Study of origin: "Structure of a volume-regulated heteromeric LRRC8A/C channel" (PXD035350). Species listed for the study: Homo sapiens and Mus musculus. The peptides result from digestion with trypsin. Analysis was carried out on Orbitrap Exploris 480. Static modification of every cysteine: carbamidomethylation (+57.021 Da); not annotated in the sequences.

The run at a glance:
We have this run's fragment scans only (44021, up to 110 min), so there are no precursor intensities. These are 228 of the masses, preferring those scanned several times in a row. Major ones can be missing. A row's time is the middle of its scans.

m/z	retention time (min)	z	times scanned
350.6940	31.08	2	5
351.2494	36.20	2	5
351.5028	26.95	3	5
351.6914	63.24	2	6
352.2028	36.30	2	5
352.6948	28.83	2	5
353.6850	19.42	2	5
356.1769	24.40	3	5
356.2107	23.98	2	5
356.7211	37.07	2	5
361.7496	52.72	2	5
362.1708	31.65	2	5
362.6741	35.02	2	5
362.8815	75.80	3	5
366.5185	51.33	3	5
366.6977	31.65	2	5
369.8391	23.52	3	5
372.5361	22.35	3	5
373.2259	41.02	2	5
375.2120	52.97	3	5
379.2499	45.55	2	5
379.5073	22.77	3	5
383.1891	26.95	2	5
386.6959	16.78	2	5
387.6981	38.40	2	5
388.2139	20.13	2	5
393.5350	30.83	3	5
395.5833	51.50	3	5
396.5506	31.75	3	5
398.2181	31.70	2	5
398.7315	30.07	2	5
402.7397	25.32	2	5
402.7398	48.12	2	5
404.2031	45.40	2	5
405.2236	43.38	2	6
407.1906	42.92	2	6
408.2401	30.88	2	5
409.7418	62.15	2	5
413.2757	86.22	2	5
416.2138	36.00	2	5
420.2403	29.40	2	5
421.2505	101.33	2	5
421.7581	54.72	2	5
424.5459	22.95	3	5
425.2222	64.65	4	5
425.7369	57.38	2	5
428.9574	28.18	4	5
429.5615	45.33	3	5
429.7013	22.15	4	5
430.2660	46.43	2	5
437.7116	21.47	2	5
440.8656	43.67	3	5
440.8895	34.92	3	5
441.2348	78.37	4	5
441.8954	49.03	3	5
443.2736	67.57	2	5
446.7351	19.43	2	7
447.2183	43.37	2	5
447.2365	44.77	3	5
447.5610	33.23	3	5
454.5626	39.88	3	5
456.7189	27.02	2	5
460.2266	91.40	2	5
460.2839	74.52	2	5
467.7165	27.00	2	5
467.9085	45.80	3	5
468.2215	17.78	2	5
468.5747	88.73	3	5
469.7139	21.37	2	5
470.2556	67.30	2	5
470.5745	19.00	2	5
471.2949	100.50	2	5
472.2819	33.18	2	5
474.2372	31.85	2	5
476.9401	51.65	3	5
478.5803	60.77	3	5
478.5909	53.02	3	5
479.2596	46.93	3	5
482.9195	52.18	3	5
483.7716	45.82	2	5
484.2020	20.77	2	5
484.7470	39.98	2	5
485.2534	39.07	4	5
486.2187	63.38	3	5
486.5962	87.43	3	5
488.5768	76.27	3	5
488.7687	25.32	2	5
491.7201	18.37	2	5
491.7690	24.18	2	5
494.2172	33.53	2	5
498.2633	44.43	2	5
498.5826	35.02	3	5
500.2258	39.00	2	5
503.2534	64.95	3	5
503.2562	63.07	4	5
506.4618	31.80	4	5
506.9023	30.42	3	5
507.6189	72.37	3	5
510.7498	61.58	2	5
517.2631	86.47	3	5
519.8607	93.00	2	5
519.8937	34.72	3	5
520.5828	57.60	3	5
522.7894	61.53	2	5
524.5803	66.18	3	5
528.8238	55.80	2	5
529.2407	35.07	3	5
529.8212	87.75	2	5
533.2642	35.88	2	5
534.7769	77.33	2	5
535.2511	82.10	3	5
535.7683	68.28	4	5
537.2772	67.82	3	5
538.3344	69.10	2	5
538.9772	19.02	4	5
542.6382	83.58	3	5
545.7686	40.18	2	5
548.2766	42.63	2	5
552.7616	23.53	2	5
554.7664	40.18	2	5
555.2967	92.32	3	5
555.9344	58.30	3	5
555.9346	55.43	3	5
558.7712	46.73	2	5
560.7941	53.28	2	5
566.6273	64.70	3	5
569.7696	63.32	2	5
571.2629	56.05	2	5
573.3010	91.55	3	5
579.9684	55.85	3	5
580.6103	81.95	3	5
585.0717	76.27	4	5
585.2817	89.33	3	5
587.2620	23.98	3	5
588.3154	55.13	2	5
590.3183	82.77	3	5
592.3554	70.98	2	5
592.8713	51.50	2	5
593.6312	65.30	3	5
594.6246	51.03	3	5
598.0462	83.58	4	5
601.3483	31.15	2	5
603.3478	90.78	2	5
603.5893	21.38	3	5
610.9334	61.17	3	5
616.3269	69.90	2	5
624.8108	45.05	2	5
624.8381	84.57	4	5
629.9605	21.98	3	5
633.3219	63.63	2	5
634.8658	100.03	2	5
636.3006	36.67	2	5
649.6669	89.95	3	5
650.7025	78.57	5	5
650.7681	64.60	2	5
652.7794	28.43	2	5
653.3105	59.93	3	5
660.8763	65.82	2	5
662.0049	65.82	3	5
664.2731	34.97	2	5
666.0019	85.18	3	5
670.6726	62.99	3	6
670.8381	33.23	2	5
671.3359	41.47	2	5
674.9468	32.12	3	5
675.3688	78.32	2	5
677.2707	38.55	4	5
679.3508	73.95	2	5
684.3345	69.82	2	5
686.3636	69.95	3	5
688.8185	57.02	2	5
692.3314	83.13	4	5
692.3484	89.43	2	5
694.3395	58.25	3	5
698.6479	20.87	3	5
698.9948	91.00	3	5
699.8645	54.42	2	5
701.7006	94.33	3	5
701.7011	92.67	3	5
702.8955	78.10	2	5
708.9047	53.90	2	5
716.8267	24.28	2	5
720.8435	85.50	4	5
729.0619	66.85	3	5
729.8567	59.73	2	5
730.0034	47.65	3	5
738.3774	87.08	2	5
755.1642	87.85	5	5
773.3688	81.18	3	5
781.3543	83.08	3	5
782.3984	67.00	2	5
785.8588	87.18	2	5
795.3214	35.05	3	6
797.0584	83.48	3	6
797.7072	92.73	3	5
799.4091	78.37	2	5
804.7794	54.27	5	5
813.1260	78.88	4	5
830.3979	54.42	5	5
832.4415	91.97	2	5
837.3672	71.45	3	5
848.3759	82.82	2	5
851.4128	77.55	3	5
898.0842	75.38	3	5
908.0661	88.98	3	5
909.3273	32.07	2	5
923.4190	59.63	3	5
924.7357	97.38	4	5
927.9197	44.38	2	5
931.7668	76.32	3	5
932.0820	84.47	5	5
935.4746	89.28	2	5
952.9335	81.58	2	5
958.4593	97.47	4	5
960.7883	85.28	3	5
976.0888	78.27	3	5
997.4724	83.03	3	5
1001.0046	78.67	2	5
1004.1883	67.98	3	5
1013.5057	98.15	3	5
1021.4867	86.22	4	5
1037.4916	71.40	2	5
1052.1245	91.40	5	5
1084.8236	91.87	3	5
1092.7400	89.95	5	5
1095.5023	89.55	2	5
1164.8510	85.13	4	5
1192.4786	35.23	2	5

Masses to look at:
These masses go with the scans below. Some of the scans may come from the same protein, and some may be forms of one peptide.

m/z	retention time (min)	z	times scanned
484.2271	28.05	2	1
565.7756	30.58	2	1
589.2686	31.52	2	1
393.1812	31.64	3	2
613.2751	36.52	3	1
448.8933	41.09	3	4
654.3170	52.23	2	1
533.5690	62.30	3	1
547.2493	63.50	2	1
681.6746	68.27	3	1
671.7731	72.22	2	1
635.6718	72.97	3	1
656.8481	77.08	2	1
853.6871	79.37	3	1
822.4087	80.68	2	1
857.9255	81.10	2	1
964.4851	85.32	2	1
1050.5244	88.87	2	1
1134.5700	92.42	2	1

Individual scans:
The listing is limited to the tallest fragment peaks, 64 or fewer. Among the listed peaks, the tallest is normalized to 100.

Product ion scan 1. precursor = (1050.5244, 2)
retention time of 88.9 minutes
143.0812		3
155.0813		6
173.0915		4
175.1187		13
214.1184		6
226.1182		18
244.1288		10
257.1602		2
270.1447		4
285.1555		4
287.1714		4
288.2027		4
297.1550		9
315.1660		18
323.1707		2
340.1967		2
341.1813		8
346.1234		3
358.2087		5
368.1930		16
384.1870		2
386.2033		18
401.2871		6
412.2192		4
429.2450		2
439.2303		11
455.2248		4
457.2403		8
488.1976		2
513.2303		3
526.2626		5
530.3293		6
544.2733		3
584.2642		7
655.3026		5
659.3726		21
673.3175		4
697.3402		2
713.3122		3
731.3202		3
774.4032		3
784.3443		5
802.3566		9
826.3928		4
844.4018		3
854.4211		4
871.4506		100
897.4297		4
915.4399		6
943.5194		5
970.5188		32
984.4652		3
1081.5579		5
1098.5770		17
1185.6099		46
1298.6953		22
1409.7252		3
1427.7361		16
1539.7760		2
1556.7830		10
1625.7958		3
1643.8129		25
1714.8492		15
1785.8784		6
Plausible peptides:
* ATAAAASEELSQVPDEELLR, 0.99
Protein: Coiled-coil domain-containing protein 85C (CCDC85C, A6NKD9)
Peaks accounted for: 175.1187 (y1); 288.2027 (y2); 401.2871 (y3); 530.3293 (y4); 659.3726 (y5); 774.4032 (y6); 871.4506 (y7); 970.5188 (y8); 1098.5770 (y9); 1185.6099 (y10); 1298.6953 (y11); 1427.7361 (y12); 1556.7830 (y13); 1643.8129 (y14); 1714.8492 (y15); 1785.8784 (y16); 173.0915 (b2); 244.1288 (b3); 315.1660 (b4); 386.2033 (b5); 457.2403 (b6); 544.2733 (b7); 673.3175 (b8); 802.3566 (b9); 915.4399 (b10); 854.4211 (y7-NH3); 1081.5579 (y9-NH3); 1409.7252 (y12-H2O); 1625.7958 (y14-H2O); 155.0813 (b2-H2O); 226.1182 (b3-H2O); 297.1550 (b4-H2O); 368.1930 (b5-H2O); 439.2303 (b6-H2O); 526.2626 (b7-H2O); 655.3026 (b8-H2O); 784.3443 (b9-H2O); 897.4297 (b10-H2O); 984.4652 (b11-H2O); 287.1714 (a4); 358.2087 (a5); 429.2450 (a6); 143.0812 (internal-AA); 214.1184 (internal-AAA); 285.1555 (internal-AAAA); 346.1234 (internal-SEE); 412.2192 (internal-SQVP); 697.3402 (internal-PDEELL)

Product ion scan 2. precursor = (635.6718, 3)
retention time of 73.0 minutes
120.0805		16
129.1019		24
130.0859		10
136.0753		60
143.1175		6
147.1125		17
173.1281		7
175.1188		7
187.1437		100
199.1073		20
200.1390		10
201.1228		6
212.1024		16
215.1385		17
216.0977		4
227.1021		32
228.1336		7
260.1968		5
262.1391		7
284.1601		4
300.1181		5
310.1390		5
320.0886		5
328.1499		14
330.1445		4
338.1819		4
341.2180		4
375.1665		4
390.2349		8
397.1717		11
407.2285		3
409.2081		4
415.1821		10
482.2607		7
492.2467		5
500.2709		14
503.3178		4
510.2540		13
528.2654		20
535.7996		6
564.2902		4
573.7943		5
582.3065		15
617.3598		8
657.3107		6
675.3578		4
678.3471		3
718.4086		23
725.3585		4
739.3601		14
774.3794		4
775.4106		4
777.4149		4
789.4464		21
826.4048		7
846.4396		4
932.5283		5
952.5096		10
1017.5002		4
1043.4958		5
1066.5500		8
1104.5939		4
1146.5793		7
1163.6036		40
Plausible peptides:
* TLPETSLPNYATNLKDK, 0.99
Protein: Hyccin (HYCC1, Q9BYI3)
Peaks accounted for: 147.1125 (y1); 262.1391 (y2); 390.2349 (y3); 503.3178 (y4); 617.3598 (y5); 718.4086 (y6); 789.4464 (y7); 952.5096 (y8); 1066.5500 (y9); 1163.6036 (y10); 582.3065 (y10++); 564.2902 (y15+++); 215.1385 (b2); 129.1019 (y1-H2O); 130.0859 (y1-NH3); 1146.5793 (y10-NH3); 573.7943 (y10-NH3++); 187.1437 (a2); 173.1281 (internal-SL-CO); 199.1073 (internal-PE-CO); 200.1390 (internal-NL-CO); 201.1228 (internal-SL); 212.1024 (internal-PN); 216.0977 (internal-TN); 227.1021 (internal-PE); 228.1336 (internal-NL); 310.1390 (internal-PET-H2O); 328.1499 (internal-PET); 375.1665 (internal-PNY); 415.1821 (internal-PETS); 528.2654 (internal-PETSL); 136.0753 (imm Y)

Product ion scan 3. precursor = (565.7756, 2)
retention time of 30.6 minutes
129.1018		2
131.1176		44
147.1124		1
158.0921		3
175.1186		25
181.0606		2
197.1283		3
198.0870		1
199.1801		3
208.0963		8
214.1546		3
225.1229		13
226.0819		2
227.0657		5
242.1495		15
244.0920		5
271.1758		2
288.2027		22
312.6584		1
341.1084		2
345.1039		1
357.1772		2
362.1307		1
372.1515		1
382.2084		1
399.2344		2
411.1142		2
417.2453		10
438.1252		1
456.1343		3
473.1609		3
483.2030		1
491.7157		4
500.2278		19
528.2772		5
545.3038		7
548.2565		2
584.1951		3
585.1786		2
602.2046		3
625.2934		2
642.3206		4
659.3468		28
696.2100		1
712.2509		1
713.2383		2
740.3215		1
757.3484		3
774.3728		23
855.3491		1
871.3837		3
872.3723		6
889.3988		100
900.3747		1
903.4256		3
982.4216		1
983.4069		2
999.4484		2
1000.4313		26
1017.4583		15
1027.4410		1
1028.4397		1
Plausible peptides:
* LQDDNQELR, 0.99
Protein: Coiled-coil domain-containing protein 85C (CCDC85C, A6NKD9)
Peaks accounted for: 175.1186 (y1); 288.2027 (y2); 417.2453 (y3); 545.3038 (y4); 659.3468 (y5); 774.3728 (y6); 889.3988 (y7); 1017.4583 (y8); 242.1495 (b2); 357.1772 (b3); 158.0921 (y1-NH3); 271.1758 (y2-NH3); 399.2344 (y3-H2O); 528.2772 (y4-NH3); 642.3206 (y5-NH3); 757.3484 (y6-NH3); 871.3837 (y7-H2O); 872.3723 (y7-NH3); 999.4484 (y8-H2O); 1000.4313 (y8-NH3); 500.2278 (y8-H2O++); 225.1229 (b2-NH3); 214.1546 (a2); 244.0920 (internal-QD); 345.1039 (internal-DDN); 372.1515 (internal-NQE); 473.1609 (internal-QDDN)

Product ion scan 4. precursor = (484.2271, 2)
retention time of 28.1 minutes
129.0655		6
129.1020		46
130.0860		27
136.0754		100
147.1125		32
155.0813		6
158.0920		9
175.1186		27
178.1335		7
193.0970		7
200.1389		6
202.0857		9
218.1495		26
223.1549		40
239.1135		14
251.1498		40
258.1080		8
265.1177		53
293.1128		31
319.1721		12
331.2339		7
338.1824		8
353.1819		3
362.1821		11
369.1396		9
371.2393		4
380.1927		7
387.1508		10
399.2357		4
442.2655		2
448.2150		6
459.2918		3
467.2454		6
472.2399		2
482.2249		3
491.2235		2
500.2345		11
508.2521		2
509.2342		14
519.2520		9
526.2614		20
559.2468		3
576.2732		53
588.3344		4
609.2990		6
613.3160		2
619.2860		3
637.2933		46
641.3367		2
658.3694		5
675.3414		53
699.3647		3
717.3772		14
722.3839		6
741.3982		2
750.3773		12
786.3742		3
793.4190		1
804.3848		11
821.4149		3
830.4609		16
Plausible peptides:
* YEVGAESGR, 0.99
Protein: Histone deacetylase 3 (HDAC3, O15379)
Peaks accounted for: 175.1186 (y1); 319.1721 (y3); 448.2150 (y4); 519.2520 (y5); 576.2732 (y6); 675.3414 (y7); 804.3848 (y8); 293.1128 (b2); 158.0920 (y1-NH3); 559.2468 (y6-NH3); 786.3742 (y8-H2O); 265.1177 (a2); 129.0655 (internal-GA); 258.1080 (internal-GAE); 136.0754 (imm Y)

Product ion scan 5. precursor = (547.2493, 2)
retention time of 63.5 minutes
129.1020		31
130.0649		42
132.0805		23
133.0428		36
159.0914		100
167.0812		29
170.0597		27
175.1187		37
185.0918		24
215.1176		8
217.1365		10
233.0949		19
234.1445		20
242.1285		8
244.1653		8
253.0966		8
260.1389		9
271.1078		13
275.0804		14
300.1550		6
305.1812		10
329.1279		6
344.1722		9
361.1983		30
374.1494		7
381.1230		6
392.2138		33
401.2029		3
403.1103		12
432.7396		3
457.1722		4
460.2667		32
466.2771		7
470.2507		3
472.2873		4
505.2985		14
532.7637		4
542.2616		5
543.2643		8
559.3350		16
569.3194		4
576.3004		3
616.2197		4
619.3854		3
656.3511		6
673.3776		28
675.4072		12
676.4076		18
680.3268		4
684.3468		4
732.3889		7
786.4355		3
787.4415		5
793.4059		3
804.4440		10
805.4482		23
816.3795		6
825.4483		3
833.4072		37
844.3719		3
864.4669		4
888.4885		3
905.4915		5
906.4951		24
Plausible peptides:
* EMCNVVWR, 0.99
Protein: Coiled-coil domain-containing protein 85C (CCDC85C, A6NKD9)
Peaks accounted for: 175.1187 (y1); 361.1983 (y2); 460.2667 (y3); 559.3350 (y4); 673.3776 (y5); 833.4072 (y6); 344.1722 (y2-NH3); 656.3511 (y5-NH3); 816.3795 (y6-NH3); 403.1103 (b3-H2O); 616.2197 (b5-H2O); 233.0949 (a2); 374.1494 (internal-CNV); 133.0428 (imm C(cam)); 159.0914 (imm W)

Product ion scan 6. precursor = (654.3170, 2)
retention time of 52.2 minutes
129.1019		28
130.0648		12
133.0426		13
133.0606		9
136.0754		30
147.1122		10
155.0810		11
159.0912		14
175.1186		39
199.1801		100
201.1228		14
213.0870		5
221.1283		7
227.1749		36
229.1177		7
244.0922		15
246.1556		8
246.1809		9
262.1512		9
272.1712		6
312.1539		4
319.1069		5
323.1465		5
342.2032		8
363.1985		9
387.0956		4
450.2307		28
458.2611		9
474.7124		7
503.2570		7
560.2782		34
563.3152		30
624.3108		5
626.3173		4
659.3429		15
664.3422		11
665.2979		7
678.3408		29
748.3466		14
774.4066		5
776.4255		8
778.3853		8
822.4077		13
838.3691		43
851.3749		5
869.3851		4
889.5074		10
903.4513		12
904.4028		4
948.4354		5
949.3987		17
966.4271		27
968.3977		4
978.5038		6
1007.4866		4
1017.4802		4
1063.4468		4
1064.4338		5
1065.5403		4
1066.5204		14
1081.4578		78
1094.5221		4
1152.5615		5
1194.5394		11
Plausible peptides:
* LLDQCDLSTSR, 0.99
Protein: BTB/POZ domain-containing protein KCTD3 (KCTD3, Q9Y597)
Peaks accounted for: 175.1186 (y1); 262.1512 (y2); 363.1985 (y3); 450.2307 (y4); 563.3152 (y5); 678.3408 (y6); 838.3691 (y7); 966.4271 (y8); 1081.4578 (y9); 1194.5394 (y10); 227.1749 (b2); 342.2032 (b3); 949.3987 (y8-NH3); 474.7124 (y8-H2O++); 1063.4468 (y9-H2O); 1064.4338 (y9-NH3); 199.1801 (a2); 201.1228 (internal-LS); 229.1177 (internal-LD); 244.0922 (internal-DQ); 133.0426 (imm C(cam))
Another precursor seems to contribute: NAHSATTWSGQYVGGAEAR (3+, m/z 654.97): 246.1556 (y2); 323.1465 (b3); 503.2570 (y5); 560.2782 (y6); 659.3429 (y7); 822.4077 (y8); 869.3851 (b8); 1007.4866 (y10); 1094.5221 (y11)

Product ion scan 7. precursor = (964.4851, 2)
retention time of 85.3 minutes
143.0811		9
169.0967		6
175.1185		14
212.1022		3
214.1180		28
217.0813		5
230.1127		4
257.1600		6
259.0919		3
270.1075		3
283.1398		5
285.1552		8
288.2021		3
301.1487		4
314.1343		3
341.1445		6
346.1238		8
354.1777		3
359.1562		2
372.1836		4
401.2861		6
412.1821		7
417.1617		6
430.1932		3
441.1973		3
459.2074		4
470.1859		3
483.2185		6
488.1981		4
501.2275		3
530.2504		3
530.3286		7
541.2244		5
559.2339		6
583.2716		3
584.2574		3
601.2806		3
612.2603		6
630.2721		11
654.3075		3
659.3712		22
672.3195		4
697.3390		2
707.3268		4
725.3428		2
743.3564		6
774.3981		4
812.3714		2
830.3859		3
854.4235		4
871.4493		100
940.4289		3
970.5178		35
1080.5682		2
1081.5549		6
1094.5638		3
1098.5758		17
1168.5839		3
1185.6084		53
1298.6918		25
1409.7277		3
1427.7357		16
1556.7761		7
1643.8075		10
Against scan 1, this peptide measures about 172.08 Da lighter. The peaks in common include that scan's y7, y8, y9, y10, y11, y12, y13 and y14. Shifted by that mass: scan 1's b5 to 214.1180 (b3 here), b6 to 285.1552 (b4 here), b8 to 501.2275 (b6 here), b9 to 630.2721 (b7 here), b10 to 743.3564 (b8 here).
Plausible peptides:
* AAAASEELSQVPDEELLR, 0.99
Protein: Coiled-coil domain-containing protein 85C (CCDC85C, A6NKD9)
Peaks accounted for: 175.1185 (y1); 288.2021 (y2); 401.2861 (y3); 530.3286 (y4); 659.3712 (y5); 774.3981 (y6); 871.4493 (y7); 970.5178 (y8); 1098.5758 (y9); 1185.6084 (y10); 1298.6918 (y11); 1427.7357 (y12); 1556.7761 (y13); 1643.8075 (y14); 143.0811 (b2); 214.1180 (b3); 285.1552 (b4); 372.1836 (b5); 501.2275 (b6); 630.2721 (b7); 743.3564 (b8); 830.3859 (b9); 854.4235 (y7-NH3); 1080.5682 (y9-H2O); 1081.5549 (y9-NH3); 1168.5839 (y10-NH3); 1409.7277 (y12-H2O); 354.1777 (b5-H2O); 483.2185 (b6-H2O); 612.2603 (b7-H2O); 725.3428 (b8-H2O); 812.3714 (b9-H2O); 940.4289 (b10-H2O); 257.1600 (a4); 212.1022 (internal-AAS-H2O); 217.0813 (internal-SE); 230.1127 (internal-AAS); 259.0919 (internal-EE); 301.1487 (internal-AAAS); 346.1238 (internal-SEE); 359.1562 (internal-AASE); 417.1617 (internal-ASEE); 441.1973 (internal-VPDE); 459.2074 (internal-SEEL); 584.2574 (internal-PDEEL); 697.3390 (internal-PDEELL)

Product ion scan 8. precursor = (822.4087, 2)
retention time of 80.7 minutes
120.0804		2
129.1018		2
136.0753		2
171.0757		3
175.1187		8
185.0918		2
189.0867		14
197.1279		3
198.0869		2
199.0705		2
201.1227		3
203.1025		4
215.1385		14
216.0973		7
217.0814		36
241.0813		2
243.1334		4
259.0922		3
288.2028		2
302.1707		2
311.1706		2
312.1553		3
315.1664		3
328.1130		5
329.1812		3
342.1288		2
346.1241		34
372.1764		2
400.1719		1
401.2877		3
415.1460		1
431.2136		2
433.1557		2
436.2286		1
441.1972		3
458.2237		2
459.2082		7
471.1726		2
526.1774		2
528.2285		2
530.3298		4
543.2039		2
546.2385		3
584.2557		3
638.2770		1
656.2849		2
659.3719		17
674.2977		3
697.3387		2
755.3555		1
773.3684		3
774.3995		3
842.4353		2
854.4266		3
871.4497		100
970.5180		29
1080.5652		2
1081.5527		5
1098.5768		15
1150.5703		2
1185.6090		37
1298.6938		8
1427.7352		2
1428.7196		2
Relative to scan 7, this peptide measures about 284.15 Da lighter. The peaks in common include scan 7's y5, y6, y7, y8, y9, y10, y11 and y12. Shifted by that mass: that scan's b6 to 217.0814 (b2 here), b7 to 346.1241 (b3 here), b8 to 459.2082 (b4 here), b9 to 546.2385 (b5 here).
Plausible peptides:
* SEELSQVPDEELLR, 0.99
Protein: Coiled-coil domain-containing protein 85C (CCDC85C, A6NKD9)
Peaks accounted for: 175.1187 (y1); 288.2028 (y2); 401.2877 (y3); 530.3298 (y4); 659.3719 (y5); 774.3995 (y6); 871.4497 (y7); 436.2286 (y7++); 970.5180 (y8); 1098.5768 (y9); 1185.6090 (y10); 1298.6938 (y11); 1427.7352 (y12); 217.0814 (b2); 346.1241 (b3); 459.2082 (b4); 546.2385 (b5); 674.2977 (b6); 773.3684 (b7); 854.4266 (y7-NH3); 1080.5652 (y9-H2O); 1081.5527 (y9-NH3); 199.0705 (b2-H2O); 328.1130 (b3-H2O); 441.1972 (b4-H2O); 528.2285 (b5-H2O); 656.2849 (b6-H2O); 755.3555 (b7-H2O); 189.0867 (a2); 431.2136 (a4); 197.1279 (internal-VP); 198.0869 (internal-SQ-H2O); 201.1227 (internal-LS); 215.1385 (internal-EL-CO); 216.0973 (internal-SQ); 241.0813 (internal-EE-H2O); 243.1334 (internal-EL); 259.0922 (internal-EE); 311.1706 (internal-LSQ-H2O); 312.1553 (internal-VPD); 315.1664 (internal-SQV); 329.1812 (internal-LSQ); 342.1288 (internal-PDE); 372.1764 (internal-EEL); 458.2237 (internal-ELSQ); 471.1726 (internal-PDEE); 584.2557 (internal-PDEEL); 697.3387 (internal-PDEELL)

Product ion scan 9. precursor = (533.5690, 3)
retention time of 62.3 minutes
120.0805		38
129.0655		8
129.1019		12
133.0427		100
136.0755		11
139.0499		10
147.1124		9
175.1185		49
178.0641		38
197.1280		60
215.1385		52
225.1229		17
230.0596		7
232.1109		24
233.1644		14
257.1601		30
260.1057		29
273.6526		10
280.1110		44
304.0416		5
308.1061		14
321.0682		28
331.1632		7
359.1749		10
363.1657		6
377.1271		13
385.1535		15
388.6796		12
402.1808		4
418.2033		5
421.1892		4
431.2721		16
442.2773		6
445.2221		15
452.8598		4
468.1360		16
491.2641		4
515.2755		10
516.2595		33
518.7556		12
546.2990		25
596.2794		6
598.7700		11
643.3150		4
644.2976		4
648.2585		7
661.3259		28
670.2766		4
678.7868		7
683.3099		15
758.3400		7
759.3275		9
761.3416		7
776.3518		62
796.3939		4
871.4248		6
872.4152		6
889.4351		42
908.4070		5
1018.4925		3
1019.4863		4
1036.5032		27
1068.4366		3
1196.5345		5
Plausible peptides:
* ELCCFLDDDRQK, 0.99
Protein: Coiled-coil domain-containing protein 85C (CCDC85C, A6NKD9)
Peaks accounted for: 147.1124 (y1); 431.2721 (y3); 546.2990 (y4); 273.6526 (y4++); 661.3259 (y5); 331.1632 (y5++); 776.3518 (y6); 388.6796 (y6++); 889.4351 (y7); 445.2221 (y7++); 1036.5032 (y8); 518.7556 (y8++); 1196.5345 (y9); 598.7700 (y9++); 678.7868 (y10++); 452.8598 (y10+++); 129.1019 (y1-H2O); 257.1601 (y2-H2O); 643.3150 (y5-H2O); 644.2976 (y5-NH3); 758.3400 (y6-H2O); 759.3275 (y6-NH3); 871.4248 (y7-H2O); 872.4152 (y7-NH3); 1018.4925 (y8-H2O); 1019.4863 (y8-NH3); 670.2766 (y10-NH3++); 225.1229 (b2-H2O); 385.1535 (b3-H2O); 215.1385 (a2); 280.1110 (internal-CF-CO); 308.1061 (internal-CF); 321.0682 (internal-CC); 421.1892 (internal-CFL); 468.1360 (internal-CCF); 120.0805 (imm F); 133.0427 (imm C(cam))

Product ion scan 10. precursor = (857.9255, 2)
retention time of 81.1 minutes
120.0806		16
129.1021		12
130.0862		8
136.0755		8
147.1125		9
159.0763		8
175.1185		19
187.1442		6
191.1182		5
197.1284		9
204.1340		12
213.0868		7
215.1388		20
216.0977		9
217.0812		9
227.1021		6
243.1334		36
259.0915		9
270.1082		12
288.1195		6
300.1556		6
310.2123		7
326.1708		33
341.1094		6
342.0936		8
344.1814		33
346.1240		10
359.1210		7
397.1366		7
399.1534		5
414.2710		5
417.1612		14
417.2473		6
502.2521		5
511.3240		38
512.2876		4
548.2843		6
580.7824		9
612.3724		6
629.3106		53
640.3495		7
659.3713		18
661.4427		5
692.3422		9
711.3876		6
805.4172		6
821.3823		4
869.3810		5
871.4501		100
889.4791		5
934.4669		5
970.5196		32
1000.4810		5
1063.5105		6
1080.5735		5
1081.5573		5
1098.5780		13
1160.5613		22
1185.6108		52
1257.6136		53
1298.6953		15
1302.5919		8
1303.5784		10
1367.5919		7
Compared with scan 8, the neutral mass is about 71.03 Da heavier. Recurring here: that scan's y1, y5, y7, y8, y9, y10 and y11. Moved by the same mass: scan 8's b2 to 288.1195 (b3 here), b3 to 417.1612 (b4 here).
Plausible peptides:
* ASEELSQVPDEELLR, 0.99
Protein: Coiled-coil domain-containing protein 85C (CCDC85C, A6NKD9)
Peaks accounted for: 175.1185 (y1); 659.3713 (y5); 871.4501 (y7); 970.5196 (y8); 1098.5780 (y9); 1185.6108 (y10); 1298.6953 (y11); 159.0763 (b2); 288.1195 (b3); 417.1612 (b4); 1080.5735 (y9-H2O); 1081.5573 (y9-NH3); 270.1082 (b3-H2O); 399.1534 (b4-H2O); 346.1240 (internal-SEE)

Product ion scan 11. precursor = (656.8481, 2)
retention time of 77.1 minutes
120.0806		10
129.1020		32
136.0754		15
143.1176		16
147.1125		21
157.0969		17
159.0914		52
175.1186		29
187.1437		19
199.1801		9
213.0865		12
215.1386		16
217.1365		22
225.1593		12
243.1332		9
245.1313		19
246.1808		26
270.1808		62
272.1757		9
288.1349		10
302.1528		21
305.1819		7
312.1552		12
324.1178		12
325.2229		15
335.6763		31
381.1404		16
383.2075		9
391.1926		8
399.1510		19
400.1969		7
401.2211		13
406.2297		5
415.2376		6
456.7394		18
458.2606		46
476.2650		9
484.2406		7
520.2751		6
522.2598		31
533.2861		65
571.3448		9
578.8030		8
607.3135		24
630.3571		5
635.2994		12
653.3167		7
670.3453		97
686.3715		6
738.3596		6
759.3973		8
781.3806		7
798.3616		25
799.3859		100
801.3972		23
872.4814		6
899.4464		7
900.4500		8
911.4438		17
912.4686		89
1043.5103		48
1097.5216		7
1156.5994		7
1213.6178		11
Plausible peptides:
* VGLMLEHGGLMR, 0.99
Protein: Coiled-coil domain-containing protein 85C (CCDC85C, A6NKD9)
Peaks accounted for: 175.1186 (y1); 476.2650 (y4); 533.2861 (y5); 670.3453 (y6); 335.6763 (y6++); 799.3859 (y7); 400.1969 (y7++); 912.4686 (y8); 456.7394 (y8++); 1043.5103 (y9); 522.2598 (y9++); 1156.5994 (y10); 578.8030 (y10++); 1213.6178 (y11); 607.3135 (y11++); 157.0969 (b2); 270.1808 (b3); 401.2211 (b4); 653.3167 (y6-NH3); 781.3806 (y7-H2O); 391.1926 (y7-H2O++); 383.2075 (b4-H2O); 129.1020 (a2); 215.1386 (internal-LE-CO); 217.1365 (internal-LM-CO); 243.1332 (internal-LE); 245.1313 (internal-LM); 302.1528 (internal-GLM); 415.2376 (internal-GLML)

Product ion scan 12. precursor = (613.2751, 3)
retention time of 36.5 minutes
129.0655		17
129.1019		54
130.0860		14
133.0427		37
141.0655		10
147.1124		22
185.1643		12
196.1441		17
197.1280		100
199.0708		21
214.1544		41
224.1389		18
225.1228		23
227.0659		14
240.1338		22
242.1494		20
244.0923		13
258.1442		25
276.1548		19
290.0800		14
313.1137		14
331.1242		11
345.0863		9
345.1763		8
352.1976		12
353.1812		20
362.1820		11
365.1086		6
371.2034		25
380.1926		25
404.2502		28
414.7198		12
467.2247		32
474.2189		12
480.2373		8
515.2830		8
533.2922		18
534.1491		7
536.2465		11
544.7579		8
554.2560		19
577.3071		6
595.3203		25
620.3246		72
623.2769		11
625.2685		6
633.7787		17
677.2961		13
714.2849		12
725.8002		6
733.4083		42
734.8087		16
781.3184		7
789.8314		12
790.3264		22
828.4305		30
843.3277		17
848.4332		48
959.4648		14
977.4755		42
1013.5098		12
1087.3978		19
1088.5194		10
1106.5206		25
Plausible peptides:
* QLQDSCEEDLSEKEK, 0.99
Protein: Coiled-coil domain-containing protein 85C (CCDC85C, A6NKD9)
Peaks accounted for: 147.1124 (y1); 276.1548 (y2); 404.2502 (y3); 533.2922 (y4); 620.3246 (y5); 733.4083 (y6); 848.4332 (y7); 977.4755 (y8); 1106.5206 (y9); 633.7787 (y10++); 677.2961 (y11++); 734.8087 (y12++); 242.1494 (b2); 129.1019 (y1-H2O); 130.0860 (y1-NH3); 258.1442 (y2-H2O); 515.2830 (y4-H2O); 959.4648 (y8-H2O); 480.2373 (y8-H2O++); 1088.5194 (y9-H2O); 544.7579 (y9-H2O++); 625.2685 (y10-NH3++); 725.8002 (y12-H2O++); 789.8314 (y13-H2O++); 790.3264 (y13-NH3++); 224.1389 (b2-H2O); 225.1228 (b2-NH3); 352.1976 (b3-H2O); 353.1812 (b3-NH3); 467.2247 (b4-H2O); 554.2560 (b5-H2O); 714.2849 (b6-H2O); 843.3277 (b7-H2O); 1087.3978 (b9-H2O); 214.1544 (a2); 244.0923 (internal-QD); 290.0800 (internal-CE); 313.1137 (internal-QDS-H2O); 331.1242 (internal-QDS); 345.1763 (internal-SEK); 474.2189 (internal-SEKE); 534.1491 (internal-CEED); 133.0427 (imm C(cam))

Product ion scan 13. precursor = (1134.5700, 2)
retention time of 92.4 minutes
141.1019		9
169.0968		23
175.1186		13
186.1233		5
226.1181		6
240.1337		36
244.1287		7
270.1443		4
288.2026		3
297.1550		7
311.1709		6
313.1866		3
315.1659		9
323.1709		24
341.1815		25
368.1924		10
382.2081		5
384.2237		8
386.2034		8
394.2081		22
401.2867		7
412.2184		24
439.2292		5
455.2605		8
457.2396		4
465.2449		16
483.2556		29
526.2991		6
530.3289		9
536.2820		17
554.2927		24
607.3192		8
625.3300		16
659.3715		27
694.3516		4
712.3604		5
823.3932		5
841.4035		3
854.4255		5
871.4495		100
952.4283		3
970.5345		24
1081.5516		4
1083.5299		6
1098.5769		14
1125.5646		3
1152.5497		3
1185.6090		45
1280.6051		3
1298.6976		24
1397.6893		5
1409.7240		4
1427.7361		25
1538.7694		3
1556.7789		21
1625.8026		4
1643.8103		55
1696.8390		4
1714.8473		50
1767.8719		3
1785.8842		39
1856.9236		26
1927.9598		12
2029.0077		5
Against scan 1, this peptide measures about 168.09 Da heavier. Recurring here: that scan's y9, y10, y11, y12, y13, y14, y15 and y16. Moved by the same mass: that scan's b2 to 341.1815 (b4 here), b3 to 412.2184 (b5 here), b4 to 483.2556 (b6 here), b5 to 554.2927 (b7 here), b6 to 625.3300 (b8 here).
Plausible peptides:
* PAATAAAASEELSQVPDEELLR, 0.99
Protein: Coiled-coil domain-containing protein 85C (CCDC85C, A6NKD9)
Peaks accounted for: 175.1186 (y1); 288.2026 (y2); 401.2867 (y3); 530.3289 (y4); 659.3715 (y5); 871.4495 (y7); 1098.5769 (y9); 1185.6090 (y10); 1298.6976 (y11); 1427.7361 (y12); 1556.7789 (y13); 1643.8103 (y14); 1714.8473 (y15); 1785.8842 (y16); 1856.9236 (y17); 1927.9598 (y18); 2029.0077 (y19); 169.0968 (b2); 240.1337 (b3); 341.1815 (b4); 412.2184 (b5); 483.2556 (b6); 554.2927 (b7); 625.3300 (b8); 712.3604 (b9); 841.4035 (b10); 1083.5299 (b12); 1397.6893 (b15); 854.4255 (y7-NH3); 1081.5516 (y9-NH3); 1409.7240 (y12-H2O); 1538.7694 (y13-H2O); 1625.8026 (y14-H2O); 1696.8390 (y15-H2O); 1767.8719 (y16-H2O); 323.1709 (b4-H2O); 394.2081 (b5-H2O); 465.2449 (b6-H2O); 536.2820 (b7-H2O); 607.3192 (b8-H2O); 694.3516 (b9-H2O); 823.3932 (b10-H2O); 952.4283 (b11-H2O); 1152.5497 (b13-H2O); 1280.6051 (b14-H2O); 141.1019 (a2); 313.1866 (a4); 384.2237 (a5); 455.2605 (a6); 526.2991 (a7); 1125.5646 (parent-H2O++); 226.1181 (internal-AAT-H2O); 244.1287 (internal-AAT); 297.1550 (internal-SQV-H2O); 315.1659 (internal-SQV)

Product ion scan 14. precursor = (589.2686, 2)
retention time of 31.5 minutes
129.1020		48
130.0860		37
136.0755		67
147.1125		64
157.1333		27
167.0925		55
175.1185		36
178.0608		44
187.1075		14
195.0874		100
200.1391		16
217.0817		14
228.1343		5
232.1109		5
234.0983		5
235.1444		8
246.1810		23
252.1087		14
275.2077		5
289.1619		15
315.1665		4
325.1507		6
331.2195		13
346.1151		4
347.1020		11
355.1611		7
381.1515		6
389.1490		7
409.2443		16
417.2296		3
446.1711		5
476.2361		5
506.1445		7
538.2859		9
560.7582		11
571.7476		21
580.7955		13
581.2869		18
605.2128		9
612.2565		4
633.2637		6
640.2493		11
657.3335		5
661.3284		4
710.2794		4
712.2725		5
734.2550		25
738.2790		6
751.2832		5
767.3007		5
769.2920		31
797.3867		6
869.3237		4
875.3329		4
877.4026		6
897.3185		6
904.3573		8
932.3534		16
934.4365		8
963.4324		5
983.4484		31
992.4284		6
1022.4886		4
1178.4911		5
Plausible peptides:
* GHGECVEYVK, 0.99
Protein: Histone deacetylase 3 (HDAC3, O15379)
Peaks accounted for: 147.1125 (y1); 246.1810 (y2); 409.2443 (y3); 538.2859 (y4); 797.3867 (y6); 983.4484 (y8); 560.7582 (y9++); 195.0874 (b2); 252.1087 (b3); 381.1515 (b4); 640.2493 (b6); 769.2920 (b7); 932.3534 (b8); 129.1020 (y1-H2O); 130.0860 (y1-NH3); 234.0983 (b3-H2O); 751.2832 (b7-H2O); 167.0925 (a2); 612.2565 (a6); 904.3573 (a8); 347.1020 (internal-GEC); 389.1490 (internal-ECV); 446.1711 (internal-GECV); 136.0755 (imm Y)

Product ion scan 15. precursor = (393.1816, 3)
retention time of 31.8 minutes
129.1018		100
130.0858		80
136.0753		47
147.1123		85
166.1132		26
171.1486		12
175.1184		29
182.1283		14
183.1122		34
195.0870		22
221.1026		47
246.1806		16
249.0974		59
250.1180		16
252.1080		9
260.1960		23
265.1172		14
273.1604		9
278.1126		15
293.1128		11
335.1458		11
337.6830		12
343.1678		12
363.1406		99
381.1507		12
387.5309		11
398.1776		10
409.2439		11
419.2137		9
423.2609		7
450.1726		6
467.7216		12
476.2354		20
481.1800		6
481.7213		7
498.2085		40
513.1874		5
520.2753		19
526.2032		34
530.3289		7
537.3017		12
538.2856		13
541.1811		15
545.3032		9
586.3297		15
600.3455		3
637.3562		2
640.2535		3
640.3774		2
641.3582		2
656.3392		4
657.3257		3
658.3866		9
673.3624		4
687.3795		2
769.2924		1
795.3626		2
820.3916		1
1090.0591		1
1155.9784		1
The same neutral mass as scan 14, in a different charge state and at about the same time. Recurring here: that scan's b3, b4, b6, b7, y1, y2, y3 and y4.
Plausible peptides:
* GHGECVEYVK, 0.99
Protein: Histone deacetylase 3 (HDAC3, O15379)
Peaks accounted for: 147.1123 (y1); 246.1806 (y2); 409.2439 (y3); 538.2856 (y4); 637.3562 (y5); 195.0870 (b2); 252.1080 (b3); 381.1507 (b4); 541.1811 (b5); 640.2535 (b6); 769.2924 (b7); 129.1018 (y1-H2O); 130.0858 (y1-NH3); 520.2753 (y4-H2O); 363.1406 (b4-H2O); 513.1874 (a5); 136.0753 (imm Y)

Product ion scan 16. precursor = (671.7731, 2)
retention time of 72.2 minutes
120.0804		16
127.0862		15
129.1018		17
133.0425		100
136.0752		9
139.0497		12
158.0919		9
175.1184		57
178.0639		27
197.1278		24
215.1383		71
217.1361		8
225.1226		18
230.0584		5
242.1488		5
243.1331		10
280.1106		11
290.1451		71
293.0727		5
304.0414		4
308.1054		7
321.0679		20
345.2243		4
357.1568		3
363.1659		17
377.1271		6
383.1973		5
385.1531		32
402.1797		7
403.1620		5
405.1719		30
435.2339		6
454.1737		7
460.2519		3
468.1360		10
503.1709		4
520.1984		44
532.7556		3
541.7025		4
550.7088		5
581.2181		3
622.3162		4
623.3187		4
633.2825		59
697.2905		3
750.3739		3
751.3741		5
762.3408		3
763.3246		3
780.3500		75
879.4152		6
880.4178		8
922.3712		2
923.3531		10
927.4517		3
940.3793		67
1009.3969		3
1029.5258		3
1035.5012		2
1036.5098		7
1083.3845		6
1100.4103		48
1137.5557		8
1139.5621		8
Compared with scan 9, this peptide measures about 256.15 Da lighter. Shifted by that mass: scan 9's y3 to 175.1184 (y1 here), y4 to 290.1451 (y2 here), y5 to 405.1719 (y3 here), y6 to 520.1984 (y4 here), y7 to 633.2825 (y5 here).
Plausible peptides:
* ELCCFLDDDR, 0.99
Protein: Coiled-coil domain-containing protein 85C (CCDC85C, A6NKD9)
Peaks accounted for: 175.1184 (y1); 290.1451 (y2); 405.1719 (y3); 520.1984 (y4); 633.2825 (y5); 780.3500 (y6); 940.3793 (y7); 1100.4103 (y8); 550.7088 (y8++); 243.1331 (b2); 403.1620 (b3); 158.0919 (y1-NH3); 503.1709 (y4-NH3); 762.3408 (y6-H2O); 763.3246 (y6-NH3); 922.3712 (y7-H2O); 923.3531 (y7-NH3); 1083.3845 (y8-NH3); 541.7025 (y8-H2O++); 225.1226 (b2-H2O); 385.1531 (b3-H2O); 215.1383 (a2); 280.1106 (internal-CF-CO); 293.0727 (internal-CC-CO); 308.1054 (internal-CF); 321.0679 (internal-CC); 468.1360 (internal-CCF); 581.2181 (internal-LCCF); 120.0804 (imm F); 133.0425 (imm C(cam))

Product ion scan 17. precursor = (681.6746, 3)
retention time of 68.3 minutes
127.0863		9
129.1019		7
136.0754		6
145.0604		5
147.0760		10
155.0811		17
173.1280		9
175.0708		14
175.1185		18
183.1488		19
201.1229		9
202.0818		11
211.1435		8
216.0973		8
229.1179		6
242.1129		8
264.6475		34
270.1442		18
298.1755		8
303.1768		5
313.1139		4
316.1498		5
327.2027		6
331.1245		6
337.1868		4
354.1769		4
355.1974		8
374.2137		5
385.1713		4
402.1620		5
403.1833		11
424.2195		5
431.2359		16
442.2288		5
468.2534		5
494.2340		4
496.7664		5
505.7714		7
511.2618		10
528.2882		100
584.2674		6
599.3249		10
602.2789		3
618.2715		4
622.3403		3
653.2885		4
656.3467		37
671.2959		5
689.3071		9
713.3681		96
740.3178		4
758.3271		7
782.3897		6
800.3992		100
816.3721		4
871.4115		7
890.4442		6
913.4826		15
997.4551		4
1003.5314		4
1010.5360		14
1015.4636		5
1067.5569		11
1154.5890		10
Plausible peptides:
* SSIDSQASLSGPLSGGAPGAGAR, 0.99
Protein: Coiled-coil domain-containing protein 85C (CCDC85C, A6NKD9)
Peaks accounted for: 175.1185 (y1); 303.1768 (y3); 374.2137 (y4); 431.2359 (y5); 528.2882 (y6); 264.6475 (y6++); 599.3249 (y7); 656.3467 (y8); 713.3681 (y9); 800.3992 (y10); 913.4826 (y11); 1010.5360 (y12); 505.7714 (y12++); 1067.5569 (y13); 1154.5890 (y14); 175.0708 (b2); 403.1833 (b4); 618.2715 (b6); 689.3071 (b7); 511.2618 (y6-NH3); 782.3897 (y10-H2O); 496.7664 (y12-H2O++); 270.1442 (b3-H2O); 385.1713 (b4-H2O); 671.2959 (b7-H2O); 758.3271 (b8-H2O); 871.4115 (b9-H2O); 1015.4636 (b11-H2O); 147.0760 (a2); 127.0863 (internal-GP-CO); 145.0604 (internal-SG); 155.0811 (internal-GP); 173.1280 (internal-SI-CO); 183.1488 (internal-PL-CO); 201.1229 (internal-SI); 202.0818 (internal-SGG); 211.1435 (internal-PL); 216.0973 (internal-SQ); 229.1179 (internal-ID); 242.1129 (internal-SGP); 298.1755 (internal-PLS); 313.1139 (internal-DSQ-H2O); 316.1498 (internal-SID); 331.1245 (internal-DSQ); 354.1769 (internal-PGAGA); 355.1974 (internal-LSGP); 402.1620 (internal-DSQA)

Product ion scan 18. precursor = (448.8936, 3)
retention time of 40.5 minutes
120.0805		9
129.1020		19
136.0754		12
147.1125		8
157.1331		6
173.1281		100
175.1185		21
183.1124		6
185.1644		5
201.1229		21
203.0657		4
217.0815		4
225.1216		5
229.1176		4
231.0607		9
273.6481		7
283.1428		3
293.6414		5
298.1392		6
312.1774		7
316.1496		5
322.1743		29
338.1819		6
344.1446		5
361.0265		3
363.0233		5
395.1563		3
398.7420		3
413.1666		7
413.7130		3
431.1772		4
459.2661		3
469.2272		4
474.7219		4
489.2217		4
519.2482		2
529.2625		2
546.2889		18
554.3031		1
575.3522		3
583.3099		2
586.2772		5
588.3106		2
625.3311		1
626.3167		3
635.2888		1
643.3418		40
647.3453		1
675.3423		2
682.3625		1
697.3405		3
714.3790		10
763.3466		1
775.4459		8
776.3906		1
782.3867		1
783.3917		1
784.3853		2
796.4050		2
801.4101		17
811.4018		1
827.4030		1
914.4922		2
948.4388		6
Plausible peptides:
* SLDDLSAPPHHR, 0.99
Protein: Coiled-coil domain-containing protein 85C (CCDC85C, A6NKD9)
Peaks accounted for: 175.1185 (y1); 312.1774 (y2); 225.1216 (y3++); 546.2889 (y4); 273.6481 (y4++); 643.3418 (y5); 322.1743 (y5++); 714.3790 (y6); 801.4101 (y7); 914.4922 (y8); 201.1229 (b2); 316.1496 (b3); 431.1772 (b4); 529.2625 (y4-NH3); 626.3167 (y5-NH3); 784.3853 (y7-NH3); 183.1124 (b2-H2O); 298.1392 (b3-H2O); 413.1666 (b4-H2O); 173.1281 (a2); 203.0657 (internal-DD-CO); 229.1176 (internal-LD); 231.0607 (internal-DD); 344.1446 (internal-LDD); 469.2272 (internal-PPHH)
Another precursor seems to contribute: VLAIGDEKDQTR (3+, m/z 448.91): 519.2482 (y4); 647.3453 (y5); 776.3906 (y6); 948.4388 (y8)

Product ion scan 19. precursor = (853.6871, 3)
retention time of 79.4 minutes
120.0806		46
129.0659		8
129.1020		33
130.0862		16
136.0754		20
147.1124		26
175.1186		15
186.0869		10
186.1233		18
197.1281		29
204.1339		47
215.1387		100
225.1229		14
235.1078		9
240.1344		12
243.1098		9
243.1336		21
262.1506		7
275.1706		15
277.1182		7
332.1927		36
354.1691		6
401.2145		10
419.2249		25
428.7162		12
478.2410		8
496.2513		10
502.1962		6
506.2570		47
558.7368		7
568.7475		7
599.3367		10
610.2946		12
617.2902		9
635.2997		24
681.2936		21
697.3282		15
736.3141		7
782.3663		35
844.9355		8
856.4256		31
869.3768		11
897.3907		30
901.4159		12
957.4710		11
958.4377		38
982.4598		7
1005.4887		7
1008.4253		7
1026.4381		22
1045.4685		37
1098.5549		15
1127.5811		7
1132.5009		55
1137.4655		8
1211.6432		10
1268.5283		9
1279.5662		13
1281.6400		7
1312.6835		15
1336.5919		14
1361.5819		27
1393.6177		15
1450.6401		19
Plausible peptides: none found

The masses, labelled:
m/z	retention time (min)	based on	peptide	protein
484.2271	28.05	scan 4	YEVGAESGR	HDAC3
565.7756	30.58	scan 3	LQDDNQELR	CCDC85C
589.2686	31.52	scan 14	GHGECVEYVK	HDAC3
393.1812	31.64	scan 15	GHGECVEYVK	HDAC3
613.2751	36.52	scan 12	QLQDSCEEDLSEKEK	CCDC85C
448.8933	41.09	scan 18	SLDDLSAPPHHR	CCDC85C
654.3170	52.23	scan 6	LLDQCDLSTSR	KCTD3
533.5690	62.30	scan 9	ELCCFLDDDRQK	CCDC85C
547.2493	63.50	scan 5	EMCNVVWR	CCDC85C
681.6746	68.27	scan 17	SSIDSQASLSGPLSGGAPGAGAR	CCDC85C
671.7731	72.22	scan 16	ELCCFLDDDR	CCDC85C
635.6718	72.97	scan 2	TLPETSLPNYATNLKDK	HYCC1
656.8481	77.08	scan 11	VGLMLEHGGLMR	CCDC85C
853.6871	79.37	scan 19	unlabelled	-
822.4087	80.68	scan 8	SEELSQVPDEELLR	CCDC85C
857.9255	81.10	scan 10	ASEELSQVPDEELLR	CCDC85C
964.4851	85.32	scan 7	AAAASEELSQVPDEELLR	CCDC85C
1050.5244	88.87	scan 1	ATAAAASEELSQVPDEELLR	CCDC85C
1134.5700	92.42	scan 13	PAATAAAASEELSQVPDEELLR	CCDC85C

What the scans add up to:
- Scans 1, 3, 5, 7, 8, 9, 10, 11, 12, 13, 16, 17 and 18: 13 peptides of Coiled-coil domain-containing protein 85C (CCDC85C, A6NKD9). These scans cover residues 4-25, 43-54, 77-97, 178-200, 246-257, 368-382 and 387-394 of its 419 residues.
- Scans 4, 14 and 15: 2 peptides of Histone deacetylase 3 (HDAC3, O15379). These scans cover residues 207-215 and 275-284 of its 428 residues.